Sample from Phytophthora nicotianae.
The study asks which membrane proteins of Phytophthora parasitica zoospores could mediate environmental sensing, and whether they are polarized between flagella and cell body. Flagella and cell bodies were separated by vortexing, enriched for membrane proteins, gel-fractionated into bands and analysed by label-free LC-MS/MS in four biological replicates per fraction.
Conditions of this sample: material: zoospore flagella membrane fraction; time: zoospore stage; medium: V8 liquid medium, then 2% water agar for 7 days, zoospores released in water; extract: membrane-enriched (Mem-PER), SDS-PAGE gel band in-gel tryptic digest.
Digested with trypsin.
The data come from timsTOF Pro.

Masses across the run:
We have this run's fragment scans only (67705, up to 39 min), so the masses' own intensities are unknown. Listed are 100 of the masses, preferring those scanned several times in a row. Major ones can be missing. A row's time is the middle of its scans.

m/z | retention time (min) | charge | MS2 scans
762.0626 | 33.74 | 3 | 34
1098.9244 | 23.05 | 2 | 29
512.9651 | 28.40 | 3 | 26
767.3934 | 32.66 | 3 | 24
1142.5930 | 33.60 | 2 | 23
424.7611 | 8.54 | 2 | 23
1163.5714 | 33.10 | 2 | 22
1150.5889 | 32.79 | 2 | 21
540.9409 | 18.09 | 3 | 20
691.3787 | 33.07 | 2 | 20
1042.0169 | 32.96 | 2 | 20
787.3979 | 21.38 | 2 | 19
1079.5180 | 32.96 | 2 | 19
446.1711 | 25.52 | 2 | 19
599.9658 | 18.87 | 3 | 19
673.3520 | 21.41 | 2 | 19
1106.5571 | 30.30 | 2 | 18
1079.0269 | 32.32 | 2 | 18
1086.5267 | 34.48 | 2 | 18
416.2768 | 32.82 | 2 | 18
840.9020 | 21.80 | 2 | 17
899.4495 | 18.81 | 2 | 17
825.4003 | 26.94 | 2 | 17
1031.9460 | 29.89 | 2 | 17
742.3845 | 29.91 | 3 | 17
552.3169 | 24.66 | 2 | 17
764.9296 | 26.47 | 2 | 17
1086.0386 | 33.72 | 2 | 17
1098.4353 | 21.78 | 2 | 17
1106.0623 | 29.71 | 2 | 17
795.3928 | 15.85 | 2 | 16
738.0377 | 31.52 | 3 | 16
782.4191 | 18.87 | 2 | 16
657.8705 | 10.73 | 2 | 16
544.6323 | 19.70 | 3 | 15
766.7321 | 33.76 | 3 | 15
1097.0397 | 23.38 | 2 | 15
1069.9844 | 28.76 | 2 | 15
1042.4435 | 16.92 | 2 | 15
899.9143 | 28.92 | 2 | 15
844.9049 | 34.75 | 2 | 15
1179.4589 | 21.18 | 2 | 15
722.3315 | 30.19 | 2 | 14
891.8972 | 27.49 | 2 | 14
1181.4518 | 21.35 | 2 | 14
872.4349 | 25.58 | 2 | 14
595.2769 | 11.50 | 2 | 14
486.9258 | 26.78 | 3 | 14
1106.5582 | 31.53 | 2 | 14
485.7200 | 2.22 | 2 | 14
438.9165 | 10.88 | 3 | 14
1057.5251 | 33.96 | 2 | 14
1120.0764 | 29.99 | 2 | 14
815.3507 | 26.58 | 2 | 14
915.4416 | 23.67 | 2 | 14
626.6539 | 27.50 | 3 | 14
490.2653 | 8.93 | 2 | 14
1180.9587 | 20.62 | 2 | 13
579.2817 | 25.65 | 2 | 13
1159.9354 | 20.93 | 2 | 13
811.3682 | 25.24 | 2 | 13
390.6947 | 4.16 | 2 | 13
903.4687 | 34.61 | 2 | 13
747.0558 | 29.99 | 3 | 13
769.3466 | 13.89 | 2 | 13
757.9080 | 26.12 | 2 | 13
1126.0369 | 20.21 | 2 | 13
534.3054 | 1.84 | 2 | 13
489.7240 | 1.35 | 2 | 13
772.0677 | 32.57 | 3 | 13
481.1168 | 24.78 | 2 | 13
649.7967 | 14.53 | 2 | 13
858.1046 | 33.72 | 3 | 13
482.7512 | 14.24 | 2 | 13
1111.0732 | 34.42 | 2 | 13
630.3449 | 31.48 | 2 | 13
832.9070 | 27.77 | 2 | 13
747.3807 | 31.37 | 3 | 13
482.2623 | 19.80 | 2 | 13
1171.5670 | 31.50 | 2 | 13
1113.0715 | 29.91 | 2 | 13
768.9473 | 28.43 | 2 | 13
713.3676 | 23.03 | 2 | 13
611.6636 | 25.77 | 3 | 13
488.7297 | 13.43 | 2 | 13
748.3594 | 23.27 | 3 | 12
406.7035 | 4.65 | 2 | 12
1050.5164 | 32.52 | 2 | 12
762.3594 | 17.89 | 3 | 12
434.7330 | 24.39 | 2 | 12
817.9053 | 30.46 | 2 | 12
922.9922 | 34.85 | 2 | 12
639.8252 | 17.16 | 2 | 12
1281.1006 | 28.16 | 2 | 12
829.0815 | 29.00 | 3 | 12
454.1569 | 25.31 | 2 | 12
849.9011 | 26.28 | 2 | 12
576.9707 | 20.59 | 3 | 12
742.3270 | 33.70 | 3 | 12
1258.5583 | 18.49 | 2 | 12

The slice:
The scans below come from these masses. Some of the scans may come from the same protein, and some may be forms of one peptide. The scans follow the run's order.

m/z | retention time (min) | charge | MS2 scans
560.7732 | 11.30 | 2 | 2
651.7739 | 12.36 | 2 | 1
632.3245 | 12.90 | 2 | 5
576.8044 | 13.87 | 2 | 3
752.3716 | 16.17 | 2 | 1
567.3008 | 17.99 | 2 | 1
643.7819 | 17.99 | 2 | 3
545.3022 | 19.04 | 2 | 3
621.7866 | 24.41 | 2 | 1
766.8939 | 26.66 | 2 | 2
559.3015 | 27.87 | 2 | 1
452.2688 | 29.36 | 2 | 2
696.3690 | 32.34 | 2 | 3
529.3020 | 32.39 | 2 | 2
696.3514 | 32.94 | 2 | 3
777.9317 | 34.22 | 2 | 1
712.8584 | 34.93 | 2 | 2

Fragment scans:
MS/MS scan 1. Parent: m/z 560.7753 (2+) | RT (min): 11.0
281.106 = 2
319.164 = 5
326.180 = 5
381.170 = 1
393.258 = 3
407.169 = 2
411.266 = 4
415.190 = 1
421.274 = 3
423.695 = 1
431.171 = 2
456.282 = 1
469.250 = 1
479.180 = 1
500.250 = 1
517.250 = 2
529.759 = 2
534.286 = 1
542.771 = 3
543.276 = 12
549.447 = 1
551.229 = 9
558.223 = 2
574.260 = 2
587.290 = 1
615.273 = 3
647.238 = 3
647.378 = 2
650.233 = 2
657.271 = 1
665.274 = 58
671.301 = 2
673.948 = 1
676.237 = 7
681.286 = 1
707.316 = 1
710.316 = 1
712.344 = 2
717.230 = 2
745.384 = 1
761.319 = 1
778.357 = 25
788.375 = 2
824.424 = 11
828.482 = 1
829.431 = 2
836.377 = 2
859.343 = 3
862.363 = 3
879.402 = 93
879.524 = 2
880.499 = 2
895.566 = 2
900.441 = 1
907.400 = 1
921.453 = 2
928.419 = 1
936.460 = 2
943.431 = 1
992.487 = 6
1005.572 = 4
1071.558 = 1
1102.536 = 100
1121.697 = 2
Annotation: 879.40 y7, 665.27 y5, 778.36 y6, 551.23 y4, 992.49 y8, 862.36 y7-NH3, 712.34 b6-H2O, 928.42 b8-H2O, 456.28 b4, 761.32 y6-NH3, 381.17 y6-NH3 2+
Best match: QITINC[Carbamidomethyl]SER
Probability correct: 0.99
Other candidates: none close

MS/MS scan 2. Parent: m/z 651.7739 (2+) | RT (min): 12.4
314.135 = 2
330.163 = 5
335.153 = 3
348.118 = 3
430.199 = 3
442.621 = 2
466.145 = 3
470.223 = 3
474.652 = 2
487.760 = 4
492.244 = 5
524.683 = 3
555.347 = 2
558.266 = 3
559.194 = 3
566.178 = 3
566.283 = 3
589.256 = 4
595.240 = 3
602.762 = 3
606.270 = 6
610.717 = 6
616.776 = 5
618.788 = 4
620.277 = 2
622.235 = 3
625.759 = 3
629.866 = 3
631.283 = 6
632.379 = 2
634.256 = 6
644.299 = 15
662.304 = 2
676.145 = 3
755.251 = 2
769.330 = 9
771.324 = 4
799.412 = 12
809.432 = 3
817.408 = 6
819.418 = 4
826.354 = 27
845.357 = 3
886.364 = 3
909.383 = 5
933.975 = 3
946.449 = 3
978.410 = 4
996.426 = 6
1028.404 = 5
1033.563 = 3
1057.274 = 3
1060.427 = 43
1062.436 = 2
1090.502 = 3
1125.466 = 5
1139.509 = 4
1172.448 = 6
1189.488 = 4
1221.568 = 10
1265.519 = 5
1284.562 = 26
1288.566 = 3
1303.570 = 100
Annotation: 1060.43 y9, 826.35 y7, 769.33 y6, 606.27 y5, 996.43 y9-CH4SO, 1172.45 y10-NH3, 330.16 b3, 1125.47 y10-CH4SO, 1189.49 y10, 595.24 y10 2+, 335.15 y2
Best match: LESM[Oxidation]GYDVGC[Carbamidomethyl]R
Probability correct: 0.99
Other candidates: none close

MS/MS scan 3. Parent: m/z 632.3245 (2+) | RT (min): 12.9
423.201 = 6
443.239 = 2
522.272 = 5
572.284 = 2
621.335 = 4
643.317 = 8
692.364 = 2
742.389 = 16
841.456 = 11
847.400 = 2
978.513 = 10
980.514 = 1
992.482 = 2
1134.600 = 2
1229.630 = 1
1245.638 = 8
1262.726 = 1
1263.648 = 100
Annotation: 1263.65 parent, 742.39 y7, 841.46 y8, 978.51 y9, 643.32 y6, 423.20 b4, 522.27 b5, 621.34 b6, 692.36 b7, 443.24 y4, 1134.60 y11, 572.28 y5, 992.48 b10
Best match: [Acetyl]-SGVHVVAEGNPR
Probability correct: 0.99
Other candidates: none close

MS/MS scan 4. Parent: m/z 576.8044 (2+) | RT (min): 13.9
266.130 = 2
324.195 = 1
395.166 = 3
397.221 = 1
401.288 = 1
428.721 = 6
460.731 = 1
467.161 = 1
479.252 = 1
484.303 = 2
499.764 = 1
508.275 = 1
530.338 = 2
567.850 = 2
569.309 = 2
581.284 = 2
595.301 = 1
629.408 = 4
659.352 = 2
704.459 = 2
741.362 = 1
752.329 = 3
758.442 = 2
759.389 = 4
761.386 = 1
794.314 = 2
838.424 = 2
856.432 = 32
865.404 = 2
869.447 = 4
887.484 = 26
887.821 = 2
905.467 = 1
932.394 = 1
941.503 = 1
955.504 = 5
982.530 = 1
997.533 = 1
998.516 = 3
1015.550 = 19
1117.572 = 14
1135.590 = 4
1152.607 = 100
Annotation: 1152.61 parent, 887.48 y7, 1015.55 y8, 629.41 y5, 395.17 b3, 998.52 y8-NH3, 752.33 b6, 865.40 b7, 530.34 y4, 758.44 y6, 266.13 b2, 997.53 y8-H2O, 499.76 y8-NH3 2+, 401.29 y3, 508.28 y8 2+
Best match: HQEEVELLR
Probability correct: 0.99
Other candidates: none close

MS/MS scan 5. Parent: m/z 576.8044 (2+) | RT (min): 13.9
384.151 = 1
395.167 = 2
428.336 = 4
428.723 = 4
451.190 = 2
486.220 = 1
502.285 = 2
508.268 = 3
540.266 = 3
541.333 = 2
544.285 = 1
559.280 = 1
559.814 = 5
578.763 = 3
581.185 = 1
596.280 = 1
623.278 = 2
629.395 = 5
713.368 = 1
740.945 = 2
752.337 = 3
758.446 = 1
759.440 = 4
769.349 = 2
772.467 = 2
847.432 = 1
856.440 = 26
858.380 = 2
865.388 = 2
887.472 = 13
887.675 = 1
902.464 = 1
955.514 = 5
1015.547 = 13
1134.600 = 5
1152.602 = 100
The same precursor as scan 4 and at about the same time. The peaks in common include scan 4's b3, b7, y5, y6, y7, y8 and y8 2+.
Annotation: 1152.60 parent, 1015.55 y8, 887.47 y7, 629.40 y5, 508.27 y8 2+, 623.28 b5, 865.39 b7, 395.17 b3, 758.45 y6
Best match: HQEEVELLR
Probability correct: 0.99
Other candidates: none close

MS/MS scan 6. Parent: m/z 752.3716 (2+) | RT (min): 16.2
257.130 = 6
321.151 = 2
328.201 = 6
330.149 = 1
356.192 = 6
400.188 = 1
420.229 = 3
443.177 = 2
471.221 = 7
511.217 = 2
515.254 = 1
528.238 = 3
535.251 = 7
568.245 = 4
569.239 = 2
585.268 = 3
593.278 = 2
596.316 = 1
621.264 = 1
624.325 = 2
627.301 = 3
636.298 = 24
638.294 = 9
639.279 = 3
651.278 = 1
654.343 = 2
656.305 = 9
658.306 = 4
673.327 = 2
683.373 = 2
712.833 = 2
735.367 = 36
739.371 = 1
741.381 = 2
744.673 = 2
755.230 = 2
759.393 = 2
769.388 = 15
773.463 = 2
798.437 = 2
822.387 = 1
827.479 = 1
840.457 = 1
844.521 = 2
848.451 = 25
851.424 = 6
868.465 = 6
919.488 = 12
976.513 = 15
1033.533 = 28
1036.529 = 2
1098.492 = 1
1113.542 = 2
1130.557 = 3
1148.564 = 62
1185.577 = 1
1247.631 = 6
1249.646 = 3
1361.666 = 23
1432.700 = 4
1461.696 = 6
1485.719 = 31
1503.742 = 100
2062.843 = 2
Annotation: 1503.74 parent, 1148.56 y12, 735.37 y7, 1033.53 y11, 848.45 y8, 636.30 y6, 1361.67 y14, 769.39 b9, 976.51 y10, 919.49 y9, 656.31 b8, 638.29 b8-H2O, 471.22 b5, 535.25 y5, 257.13 b3, 356.19 b4, 868.47 b10, 851.42 b10-NH3, 1247.63 y13, 328.20 a4, 1432.70 y15, 568.25 b7-NH3, 639.28 b8-NH3, 585.27 b7, 1130.56 y12-H2O, 420.23 y4, 528.24 b6, 624.33 y13 2+, 511.22 b6-NH3, 840.46 a10, 1185.58 b13, 400.19 int. ANVD
Best match: AANVDGGALVTDTGSR
Probability correct: 0.99
Other candidates: none close

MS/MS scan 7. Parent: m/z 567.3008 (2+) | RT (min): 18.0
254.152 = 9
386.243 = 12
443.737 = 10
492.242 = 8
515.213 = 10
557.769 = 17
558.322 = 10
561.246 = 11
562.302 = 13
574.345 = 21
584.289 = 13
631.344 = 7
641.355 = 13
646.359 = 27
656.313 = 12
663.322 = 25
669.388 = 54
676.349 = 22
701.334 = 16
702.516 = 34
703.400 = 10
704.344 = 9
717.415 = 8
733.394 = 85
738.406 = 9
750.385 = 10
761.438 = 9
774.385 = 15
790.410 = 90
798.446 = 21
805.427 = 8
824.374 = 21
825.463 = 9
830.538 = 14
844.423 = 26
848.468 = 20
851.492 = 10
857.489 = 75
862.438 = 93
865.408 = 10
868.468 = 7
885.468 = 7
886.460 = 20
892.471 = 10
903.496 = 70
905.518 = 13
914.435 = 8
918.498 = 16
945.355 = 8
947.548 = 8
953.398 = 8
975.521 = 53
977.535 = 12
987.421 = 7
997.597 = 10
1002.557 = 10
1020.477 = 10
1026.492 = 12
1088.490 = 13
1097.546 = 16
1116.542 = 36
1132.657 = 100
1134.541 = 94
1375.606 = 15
Annotation: 862.44 y8, 733.39 y7, 975.52 y9, 646.36 y6, 844.42 y8-H2O, 386.24 y4, 254.15 b3-H2O
Best match: ASLESM[Oxidation]LAAPK
Probability correct: 0.99
Other candidates: none close

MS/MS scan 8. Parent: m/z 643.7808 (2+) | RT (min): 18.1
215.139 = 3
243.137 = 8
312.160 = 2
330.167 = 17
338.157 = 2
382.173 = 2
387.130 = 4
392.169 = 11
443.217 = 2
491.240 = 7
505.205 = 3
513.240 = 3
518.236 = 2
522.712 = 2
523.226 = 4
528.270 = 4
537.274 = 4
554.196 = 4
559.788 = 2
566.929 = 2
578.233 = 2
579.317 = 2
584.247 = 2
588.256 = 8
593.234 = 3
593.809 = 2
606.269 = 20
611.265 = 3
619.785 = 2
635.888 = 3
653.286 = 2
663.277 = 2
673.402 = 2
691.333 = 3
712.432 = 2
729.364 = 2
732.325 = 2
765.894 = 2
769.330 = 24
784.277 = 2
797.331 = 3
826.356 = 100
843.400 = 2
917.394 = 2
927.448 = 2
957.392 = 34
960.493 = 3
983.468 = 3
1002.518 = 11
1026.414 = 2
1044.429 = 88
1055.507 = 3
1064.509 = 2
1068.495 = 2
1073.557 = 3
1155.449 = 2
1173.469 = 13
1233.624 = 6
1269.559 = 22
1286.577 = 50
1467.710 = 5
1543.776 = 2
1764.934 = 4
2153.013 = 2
Against scan 2, this peptide measures about 15.99 Da lighter. Recurring here: scan 2's b3, y5, y6 and y7. Moved by the same mass: that scan's y9 to 1044.43.
Annotation: 826.36 y7, 1044.43 y9, 957.39 y8, 769.33 y6, 606.27 y5, 330.17 b3, 1173.47 y10, 392.17 y3, 243.14 b2, 588.26 y5-H2O, 491.24 y4, 215.14 a2, 518.24 b5, 522.71 y9 2+, 578.23 y10-H2O 2+, 312.16 b3-H2O, 1026.41 y9-H2O, 663.28 b6-H2O, 1155.45 y10-H2O
Best match: LESMGYDVGC[Carbamidomethyl]R
Probability correct: 0.99
Other candidates: none close

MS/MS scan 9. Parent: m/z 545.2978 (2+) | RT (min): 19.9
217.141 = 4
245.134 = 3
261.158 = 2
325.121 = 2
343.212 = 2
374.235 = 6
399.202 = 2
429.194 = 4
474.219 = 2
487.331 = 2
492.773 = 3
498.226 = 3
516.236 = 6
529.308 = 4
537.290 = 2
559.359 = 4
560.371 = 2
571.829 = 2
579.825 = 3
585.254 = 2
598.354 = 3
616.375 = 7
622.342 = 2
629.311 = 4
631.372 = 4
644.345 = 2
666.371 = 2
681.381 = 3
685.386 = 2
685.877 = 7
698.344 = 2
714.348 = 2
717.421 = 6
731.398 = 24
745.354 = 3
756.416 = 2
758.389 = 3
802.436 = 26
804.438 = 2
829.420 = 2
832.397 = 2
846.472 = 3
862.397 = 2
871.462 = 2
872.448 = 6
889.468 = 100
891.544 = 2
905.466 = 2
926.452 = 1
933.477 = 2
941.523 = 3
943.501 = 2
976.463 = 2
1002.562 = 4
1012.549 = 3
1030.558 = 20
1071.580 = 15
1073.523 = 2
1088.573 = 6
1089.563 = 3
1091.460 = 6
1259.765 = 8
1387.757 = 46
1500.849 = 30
Annotation: 889.47 y8, 802.44 y7, 731.40 y6, 616.38 y5, 872.45 y8-NH3, 374.24 y3, 1002.56 y9, 598.35 y5-H2O, 492.77 y9-H2O 2+, 871.46 y8-H2O, 487.33 y4, 585.25 b6-H2O, 829.42 b8, 698.34 b7-H2O, 474.22 b5, 261.16 y2, 926.45 b9-NH3
Best match: SLSADEIINK
Probability correct: 0.99
Other candidates: none close
Probable co-eluting peptide: MLGATKPSESALGTIR, charge 3, m/z 544.63; its peaks: 245.13 b2, 559.36 y5, 846.47 y8, 1030.56 y10, 1387.76 y14, 1500.85 y15

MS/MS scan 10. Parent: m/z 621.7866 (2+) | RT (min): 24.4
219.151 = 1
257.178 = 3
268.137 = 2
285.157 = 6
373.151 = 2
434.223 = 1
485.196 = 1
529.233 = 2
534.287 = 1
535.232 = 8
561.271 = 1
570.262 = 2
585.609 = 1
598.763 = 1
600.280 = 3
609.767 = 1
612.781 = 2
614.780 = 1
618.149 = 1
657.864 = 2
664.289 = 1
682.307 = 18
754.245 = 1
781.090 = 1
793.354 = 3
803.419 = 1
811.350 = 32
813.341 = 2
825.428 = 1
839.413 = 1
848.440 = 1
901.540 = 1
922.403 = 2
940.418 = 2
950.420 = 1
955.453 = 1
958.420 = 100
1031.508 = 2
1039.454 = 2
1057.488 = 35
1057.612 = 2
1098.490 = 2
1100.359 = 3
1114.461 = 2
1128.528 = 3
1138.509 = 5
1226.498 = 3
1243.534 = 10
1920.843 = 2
Annotation: 958.42 y8, 1057.49 y9, 811.35 y7, 682.31 y6, 285.16 b3, 1128.53 y10, 612.78 parent-H2O 2+, 561.27 b5
Best match: NAVFEFSEDGK
Probability correct: 0.99
Other candidates: none close

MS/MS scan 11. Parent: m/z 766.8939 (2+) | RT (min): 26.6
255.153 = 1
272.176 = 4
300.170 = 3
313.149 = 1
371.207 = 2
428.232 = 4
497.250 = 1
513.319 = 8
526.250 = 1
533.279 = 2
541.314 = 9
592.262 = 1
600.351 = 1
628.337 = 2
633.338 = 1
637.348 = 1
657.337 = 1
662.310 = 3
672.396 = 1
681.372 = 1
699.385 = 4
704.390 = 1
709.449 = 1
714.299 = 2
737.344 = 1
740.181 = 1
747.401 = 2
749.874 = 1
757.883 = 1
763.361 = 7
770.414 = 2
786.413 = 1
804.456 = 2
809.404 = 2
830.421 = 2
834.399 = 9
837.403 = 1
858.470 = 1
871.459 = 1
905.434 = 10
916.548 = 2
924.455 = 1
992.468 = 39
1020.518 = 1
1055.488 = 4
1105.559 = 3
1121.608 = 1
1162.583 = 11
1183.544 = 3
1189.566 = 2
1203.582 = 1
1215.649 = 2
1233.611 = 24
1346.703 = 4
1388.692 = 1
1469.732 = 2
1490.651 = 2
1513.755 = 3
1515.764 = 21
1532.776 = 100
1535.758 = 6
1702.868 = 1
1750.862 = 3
Annotation: 1532.78 parent, 992.47 y9, 1233.61 y12, 1162.58 y11, 905.43 y8, 834.40 y7, 541.31 b5, 513.32 a5, 763.36 y6, 1346.70 y13, 428.23 b4, 272.18 a2, 699.39 b7, 300.17 b2, 662.31 y5, 1105.56 y10, 770.41 b8, 628.34 b6, 371.21 b3, 681.37 b7-H2O, 600.35 a6, 871.46 b9, 757.88 parent-H2O 2+
Best match: WLAGISAATEQETR
Probability correct: 0.99
Other candidates: none close

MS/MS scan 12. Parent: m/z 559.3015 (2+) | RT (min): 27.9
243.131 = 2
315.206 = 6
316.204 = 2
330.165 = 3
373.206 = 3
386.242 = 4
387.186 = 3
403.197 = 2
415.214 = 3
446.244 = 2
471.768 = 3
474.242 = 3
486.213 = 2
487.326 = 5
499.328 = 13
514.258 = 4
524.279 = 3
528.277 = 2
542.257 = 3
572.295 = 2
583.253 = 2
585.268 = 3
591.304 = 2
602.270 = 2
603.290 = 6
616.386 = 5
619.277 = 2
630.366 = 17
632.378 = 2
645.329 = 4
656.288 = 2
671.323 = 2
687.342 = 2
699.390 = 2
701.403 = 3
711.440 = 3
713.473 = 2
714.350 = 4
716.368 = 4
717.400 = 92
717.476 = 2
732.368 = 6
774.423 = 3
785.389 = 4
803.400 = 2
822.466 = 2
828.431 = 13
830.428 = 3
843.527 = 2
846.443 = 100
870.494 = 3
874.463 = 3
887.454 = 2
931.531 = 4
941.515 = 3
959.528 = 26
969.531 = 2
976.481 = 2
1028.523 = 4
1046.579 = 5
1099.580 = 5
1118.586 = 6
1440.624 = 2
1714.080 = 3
Against scan 7, the neutral mass is about 16.00 Da lighter. The peaks in common include that scan's y4. Moved by the same mass: that scan's y6 to 630.37, y7 to 717.40, y8 to 846.44, y9 to 959.53.
Annotation: 846.44 y8, 717.40 y7, 959.53 y9, 630.37 y6, 828.43 y8-H2O, 499.33 y5, 315.21 y3, 732.37 b7, 714.35 b7-H2O, 386.24 y4, 785.39 b8-H2O, 415.21 y8-NH3 2+, 330.17 int. SLE, 941.52 y9-H2O, 699.39 y7-H2O, 619.28 b6, 803.40 b8
Best match: ASLESMLAAPK
Probability correct: 0.99
Other candidates: none close

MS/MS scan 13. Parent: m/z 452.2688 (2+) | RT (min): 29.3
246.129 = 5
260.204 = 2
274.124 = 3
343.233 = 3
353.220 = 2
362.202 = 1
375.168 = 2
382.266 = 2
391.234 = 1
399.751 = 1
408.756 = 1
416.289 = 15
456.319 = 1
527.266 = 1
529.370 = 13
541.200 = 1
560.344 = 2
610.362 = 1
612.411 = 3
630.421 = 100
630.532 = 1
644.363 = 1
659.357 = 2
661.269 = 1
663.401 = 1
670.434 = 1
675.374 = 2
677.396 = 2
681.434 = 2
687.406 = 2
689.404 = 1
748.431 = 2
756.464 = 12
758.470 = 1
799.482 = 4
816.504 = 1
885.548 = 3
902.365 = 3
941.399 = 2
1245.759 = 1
Annotation: 630.42 y6, 416.29 y4, 529.37 y5, 246.13 a2, 799.48 y7-NH3, 274.12 b2, 612.41 y6-H2O, 375.17 b3, 816.50 y7, 527.27 b5-H2O, 399.75 y7-H2O 2+, 408.76 y7 2+
Best match: SWTIGVLK
Probability correct: 0.98
Other candidates: none close

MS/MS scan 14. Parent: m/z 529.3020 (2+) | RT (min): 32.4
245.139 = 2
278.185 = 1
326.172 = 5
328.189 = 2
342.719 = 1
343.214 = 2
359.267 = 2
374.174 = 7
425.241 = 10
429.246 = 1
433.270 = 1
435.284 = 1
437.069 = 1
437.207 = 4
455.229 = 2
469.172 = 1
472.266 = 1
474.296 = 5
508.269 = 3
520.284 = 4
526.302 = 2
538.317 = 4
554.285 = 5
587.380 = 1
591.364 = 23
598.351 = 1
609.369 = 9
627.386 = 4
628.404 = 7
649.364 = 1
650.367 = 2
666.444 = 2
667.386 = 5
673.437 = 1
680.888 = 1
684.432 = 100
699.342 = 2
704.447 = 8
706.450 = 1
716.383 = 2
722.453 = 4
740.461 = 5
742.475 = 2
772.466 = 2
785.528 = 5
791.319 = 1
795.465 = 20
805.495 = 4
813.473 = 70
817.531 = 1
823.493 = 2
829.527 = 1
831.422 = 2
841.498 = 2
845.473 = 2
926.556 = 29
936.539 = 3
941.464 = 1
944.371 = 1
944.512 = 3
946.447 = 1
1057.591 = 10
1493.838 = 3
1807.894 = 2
Annotation: 684.43 y6, 813.47 y7, 926.56 y8, 795.47 y7-H2O, 425.24 int. PLDV, 374.17 b3, 474.30 y4, 326.17 int. PLD, 359.27 y3, 328.19 int. LDV, 699.34 b6, 587.38 y5, 342.72 y6 2+
Best match: MLEPLDVIK
Probability correct: 0.99
Other candidates: none close

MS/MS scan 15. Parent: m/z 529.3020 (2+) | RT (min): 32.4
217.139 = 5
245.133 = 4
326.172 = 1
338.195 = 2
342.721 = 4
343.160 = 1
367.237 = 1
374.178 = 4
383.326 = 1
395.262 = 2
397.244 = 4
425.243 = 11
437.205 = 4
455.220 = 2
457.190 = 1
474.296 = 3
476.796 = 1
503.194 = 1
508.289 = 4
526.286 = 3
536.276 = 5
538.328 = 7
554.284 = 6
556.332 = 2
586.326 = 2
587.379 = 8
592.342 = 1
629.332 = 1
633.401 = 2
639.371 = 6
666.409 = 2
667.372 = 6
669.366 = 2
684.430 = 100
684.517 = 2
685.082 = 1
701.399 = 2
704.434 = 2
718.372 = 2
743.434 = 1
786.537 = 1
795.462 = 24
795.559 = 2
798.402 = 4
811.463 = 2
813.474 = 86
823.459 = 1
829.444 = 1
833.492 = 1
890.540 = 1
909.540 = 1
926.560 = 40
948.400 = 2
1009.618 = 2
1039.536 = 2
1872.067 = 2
The same precursor as scan 14 and at about the same time. Recurring here: that scan's b3, y4, y5, y6, y6 2+, y7 and y8.
Annotation: 684.43 y6, 813.47 y7, 926.56 y8, 795.46 y7-H2O, 425.24 int. PLDV, 587.38 y5, 538.33 int. PLDVI, 217.14 a2, 342.72 y6 2+, 374.18 b3, 245.13 b2, 798.40 b7, 474.30 y4, 666.41 y6-H2O, 326.17 int. PLD, 909.54 y8-NH3
Best match: MLEPLDVIK
Probability correct: 0.99
Other candidates: none close

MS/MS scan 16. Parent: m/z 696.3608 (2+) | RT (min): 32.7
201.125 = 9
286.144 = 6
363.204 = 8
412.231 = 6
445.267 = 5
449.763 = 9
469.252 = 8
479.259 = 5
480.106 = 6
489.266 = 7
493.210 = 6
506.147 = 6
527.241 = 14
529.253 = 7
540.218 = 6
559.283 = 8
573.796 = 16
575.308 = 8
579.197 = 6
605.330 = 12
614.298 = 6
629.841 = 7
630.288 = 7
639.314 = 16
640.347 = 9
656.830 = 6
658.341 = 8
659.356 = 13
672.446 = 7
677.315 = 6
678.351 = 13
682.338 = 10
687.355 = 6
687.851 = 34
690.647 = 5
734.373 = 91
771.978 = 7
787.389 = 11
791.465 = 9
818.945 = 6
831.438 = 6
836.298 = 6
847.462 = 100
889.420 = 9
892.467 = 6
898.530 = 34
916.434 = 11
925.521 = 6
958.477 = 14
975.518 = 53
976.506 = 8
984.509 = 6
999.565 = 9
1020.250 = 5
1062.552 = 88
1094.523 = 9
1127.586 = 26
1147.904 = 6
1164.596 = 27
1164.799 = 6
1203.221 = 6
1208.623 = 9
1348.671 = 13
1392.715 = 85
Annotation: 847.46 y7, 734.37 y6, 1062.55 y9, 975.52 y8, 687.85 parent-NH3 2+, 573.80 y10-NH3 2+, 605.33 y5, 916.43 b8, 787.39 b7, 201.13 a2, 658.34 b6, 363.20 y3, 629.84 y11-H2O 2+, 687.36 parent-H2O 2+, 479.26 y8-H2O 2+
Best match: DLTSQIEELSTR
Probability correct: 0.99
Other candidates: none close

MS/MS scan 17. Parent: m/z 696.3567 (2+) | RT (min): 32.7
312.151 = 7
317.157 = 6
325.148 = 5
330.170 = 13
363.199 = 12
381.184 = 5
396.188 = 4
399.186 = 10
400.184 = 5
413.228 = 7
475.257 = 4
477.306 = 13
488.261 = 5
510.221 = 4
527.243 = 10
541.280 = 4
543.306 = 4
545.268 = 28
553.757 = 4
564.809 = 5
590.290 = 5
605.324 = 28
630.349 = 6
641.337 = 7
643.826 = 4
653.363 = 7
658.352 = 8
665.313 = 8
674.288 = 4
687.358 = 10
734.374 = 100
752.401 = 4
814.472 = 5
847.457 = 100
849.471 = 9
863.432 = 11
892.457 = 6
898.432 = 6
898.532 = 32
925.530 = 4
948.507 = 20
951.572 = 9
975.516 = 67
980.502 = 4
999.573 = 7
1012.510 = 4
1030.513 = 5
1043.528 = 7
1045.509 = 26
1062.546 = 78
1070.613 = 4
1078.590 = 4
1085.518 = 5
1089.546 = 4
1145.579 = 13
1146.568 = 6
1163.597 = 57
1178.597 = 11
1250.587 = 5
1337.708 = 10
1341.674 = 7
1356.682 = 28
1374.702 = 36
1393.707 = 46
The same precursor as scan 16 and at about the same time. The peaks in common include that scan's b6, y3, y5, y6, y7, y8 and y9.
Annotation: 847.46 y7, 734.37 y6, 1062.55 y9, 975.52 y8, 1163.60 y10, 605.32 y5, 545.27 b5, 1045.51 y9-NH3, 1145.58 y10-H2O, 330.17 b3, 363.20 y3, 687.36 parent-H2O 2+, 527.24 b5-H2O, 399.19 b4-H2O, 658.35 b6, 312.15 b3-H2O, 630.35 a6, 1146.57 y10-NH3, 898.43 b8-H2O, 488.26 y8 2+
Best match: DLTSQIEELSTR
Probability correct: 0.99
Other candidates: none close

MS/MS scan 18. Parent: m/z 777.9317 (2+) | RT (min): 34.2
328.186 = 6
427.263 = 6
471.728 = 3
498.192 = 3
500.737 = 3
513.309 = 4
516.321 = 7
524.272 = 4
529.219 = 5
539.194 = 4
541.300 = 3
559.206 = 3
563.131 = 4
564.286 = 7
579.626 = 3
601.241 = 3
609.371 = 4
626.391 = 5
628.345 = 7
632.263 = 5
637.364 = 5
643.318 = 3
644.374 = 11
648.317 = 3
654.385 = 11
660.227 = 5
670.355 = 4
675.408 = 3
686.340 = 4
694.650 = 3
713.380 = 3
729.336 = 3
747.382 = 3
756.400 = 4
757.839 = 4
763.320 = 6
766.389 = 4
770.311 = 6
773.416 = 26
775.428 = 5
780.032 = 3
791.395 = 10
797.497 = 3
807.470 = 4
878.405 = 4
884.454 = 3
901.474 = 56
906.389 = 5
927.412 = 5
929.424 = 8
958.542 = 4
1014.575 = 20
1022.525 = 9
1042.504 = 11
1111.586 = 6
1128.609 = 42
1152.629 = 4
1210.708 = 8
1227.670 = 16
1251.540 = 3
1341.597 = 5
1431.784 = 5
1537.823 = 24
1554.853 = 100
Annotation: 1554.85 parent, 901.47 y7, 1128.61 y9, 773.42 y6, 1014.58 y8, 1227.67 y10, 644.37 y5, 654.39 b6, 1022.53 b9-NH3, 516.32 y4, 1111.59 y9-NH3, 427.26 b4, 328.19 b3, 626.39 a6, 637.36 b6-NH3, 1152.63 b10, 756.40 y6-NH3, 524.27 b5-NH3, 541.30 b5, 884.45 y7-NH3
Best match: LDVVNLQEQLDLR
Probability correct: 0.99
Other candidates: none close

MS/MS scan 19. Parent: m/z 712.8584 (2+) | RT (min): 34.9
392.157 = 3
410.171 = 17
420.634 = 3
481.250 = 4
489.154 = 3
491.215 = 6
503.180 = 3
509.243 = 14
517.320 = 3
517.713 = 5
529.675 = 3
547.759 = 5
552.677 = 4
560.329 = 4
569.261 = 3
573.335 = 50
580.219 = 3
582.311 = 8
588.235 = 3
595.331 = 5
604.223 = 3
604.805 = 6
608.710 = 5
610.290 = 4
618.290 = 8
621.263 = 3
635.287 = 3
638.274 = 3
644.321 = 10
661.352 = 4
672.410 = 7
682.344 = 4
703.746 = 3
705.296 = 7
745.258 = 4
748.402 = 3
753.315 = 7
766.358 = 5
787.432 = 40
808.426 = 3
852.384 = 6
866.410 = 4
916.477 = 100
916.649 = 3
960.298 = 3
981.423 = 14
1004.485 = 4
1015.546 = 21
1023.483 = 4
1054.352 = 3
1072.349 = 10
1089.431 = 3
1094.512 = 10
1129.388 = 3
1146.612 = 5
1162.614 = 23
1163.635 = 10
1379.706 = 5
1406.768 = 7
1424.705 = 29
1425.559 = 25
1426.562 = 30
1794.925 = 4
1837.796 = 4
Annotation: 916.48 y8, 573.34 y5, 787.43 y7, 1424.71 parent, 1162.61 y10, 1015.55 y9, 410.17 b3, 509.24 b4, 753.32 b6, 672.41 y6, 852.38 b7, 491.22 int. DFVE, 610.29 a5, 1004.49 b9-H2O, 481.25 a4, 392.16 b3-H2O, 638.27 b5
Best match: FDFVEDVGLVER
Probability correct: 0.99
Other candidates: none close

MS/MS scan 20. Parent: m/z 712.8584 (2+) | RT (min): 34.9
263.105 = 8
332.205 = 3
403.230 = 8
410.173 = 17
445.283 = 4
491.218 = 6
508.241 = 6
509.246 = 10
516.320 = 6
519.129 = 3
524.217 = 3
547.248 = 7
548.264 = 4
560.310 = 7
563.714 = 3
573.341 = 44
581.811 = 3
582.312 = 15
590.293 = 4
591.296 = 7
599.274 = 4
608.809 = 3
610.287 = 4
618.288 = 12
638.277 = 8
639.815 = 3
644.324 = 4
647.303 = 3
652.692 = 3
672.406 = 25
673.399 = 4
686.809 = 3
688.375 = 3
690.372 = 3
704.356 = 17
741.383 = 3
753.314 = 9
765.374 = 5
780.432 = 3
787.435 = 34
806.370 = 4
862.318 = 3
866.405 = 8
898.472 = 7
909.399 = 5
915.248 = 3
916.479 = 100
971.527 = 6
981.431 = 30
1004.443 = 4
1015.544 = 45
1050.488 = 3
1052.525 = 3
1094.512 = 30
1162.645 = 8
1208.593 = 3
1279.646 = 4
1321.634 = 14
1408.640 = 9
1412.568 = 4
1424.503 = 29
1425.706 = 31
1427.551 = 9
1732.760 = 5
The same precursor as scan 19 and at about the same time. The peaks in common include that scan's b4, b5, b6, y5, y6, y7, y8 and y9.
Annotation: 916.48 y8, 1015.54 y9, 573.34 y5, 787.44 y7, 672.41 y6, 410.17 b3, 704.36 parent-NH3 2+, 509.25 b4, 753.31 b6, 263.11 b2, 638.28 b5, 403.23 y3, 898.47 y8-H2O, 491.22 int. DFVE, 516.32 y4, 909.40 b8, 610.29 a5, 581.81 y10 2+
Best match: FDFVEDVGLVER
Probability correct: 0.99
Other candidates: none close

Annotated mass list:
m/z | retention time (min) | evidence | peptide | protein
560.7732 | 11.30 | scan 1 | QITINC[Carbamidomethyl]SER | Inner dynein arm light chain, axonemal (W2J387)
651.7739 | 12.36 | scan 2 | LESM[Oxidation]GYDVGC[Carbamidomethyl]R | Trafficking protein particle complex subunit 6B (W2NRJ8)
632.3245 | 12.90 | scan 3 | [Acetyl]-SGVHVVAEGNPR | Knr4/Smi1-like domain-containing protein (W2ML63)
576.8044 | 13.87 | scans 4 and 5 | HQEEVELLR | Inner dynein arm light chain, axonemal (W2J387)
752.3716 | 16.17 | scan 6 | AANVDGGALVTDTGSR | Knr4/Smi1-like domain-containing protein (W2ML63)
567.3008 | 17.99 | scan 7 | ASLESM[Oxidation]LAAPK | Inner dynein arm light chain, axonemal (W2J387)
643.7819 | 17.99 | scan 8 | LESMGYDVGC[Carbamidomethyl]R | Trafficking protein particle complex subunit 6B (W2NRJ8)
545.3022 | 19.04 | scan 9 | SLSADEIINK | Knr4/Smi1-like domain-containing protein (W2ML63)
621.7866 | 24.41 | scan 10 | NAVFEFSEDGK | Knr4/Smi1-like domain-containing protein (W2ML63)
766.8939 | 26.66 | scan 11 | WLAGISAATEQETR | Trafficking protein particle complex subunit 6B (W2NRJ8)
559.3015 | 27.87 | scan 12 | ASLESMLAAPK | Inner dynein arm light chain, axonemal (W2J387)
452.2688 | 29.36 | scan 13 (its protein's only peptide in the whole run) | SWTIGVLK | Major Facilitator Superfamily (MFS) (W2N5W7) (rests on one peptide)
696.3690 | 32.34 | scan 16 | DLTSQIEELSTR | Inner dynein arm light chain, axonemal (W2J387)
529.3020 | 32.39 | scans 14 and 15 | MLEPLDVIK | Trafficking protein particle complex subunit 6B (W2NRJ8)
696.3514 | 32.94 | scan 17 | DLTSQIEELSTR | Inner dynein arm light chain, axonemal (W2J387)
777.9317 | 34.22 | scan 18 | LDVVNLQEQLDLR | Inner dynein arm light chain, axonemal (W2J387)
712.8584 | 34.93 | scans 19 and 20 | FDFVEDVGLVER | Knr4/Smi1-like domain-containing protein (W2ML63)

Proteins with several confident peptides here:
- Scans 1, 4, 5, 7, 12, 16, 17 and 18: 5 peptides of Inner dynein arm light chain, axonemal (L915_08120, W2J387). These scans cover residues 102-114, 143-151, 207-218, 237-245 and 253-263 of its 263 residues.
- Scans 2, 8, 11, 14 and 15: 3 peptides of Trafficking protein particle complex subunit 6B (L914_05634, W2NRJ8). These scans cover residues 52-62, 74-82 and 117-130 of its 179 residues.
- Scans 3, 6, 9, 10, 19 and 20: 5 peptides of Knr4/Smi1-like domain-containing protein (L914_16907, W2ML63). These scans cover residues 2-13, 82-91, 109-135 and 160-171 of its 174 residues.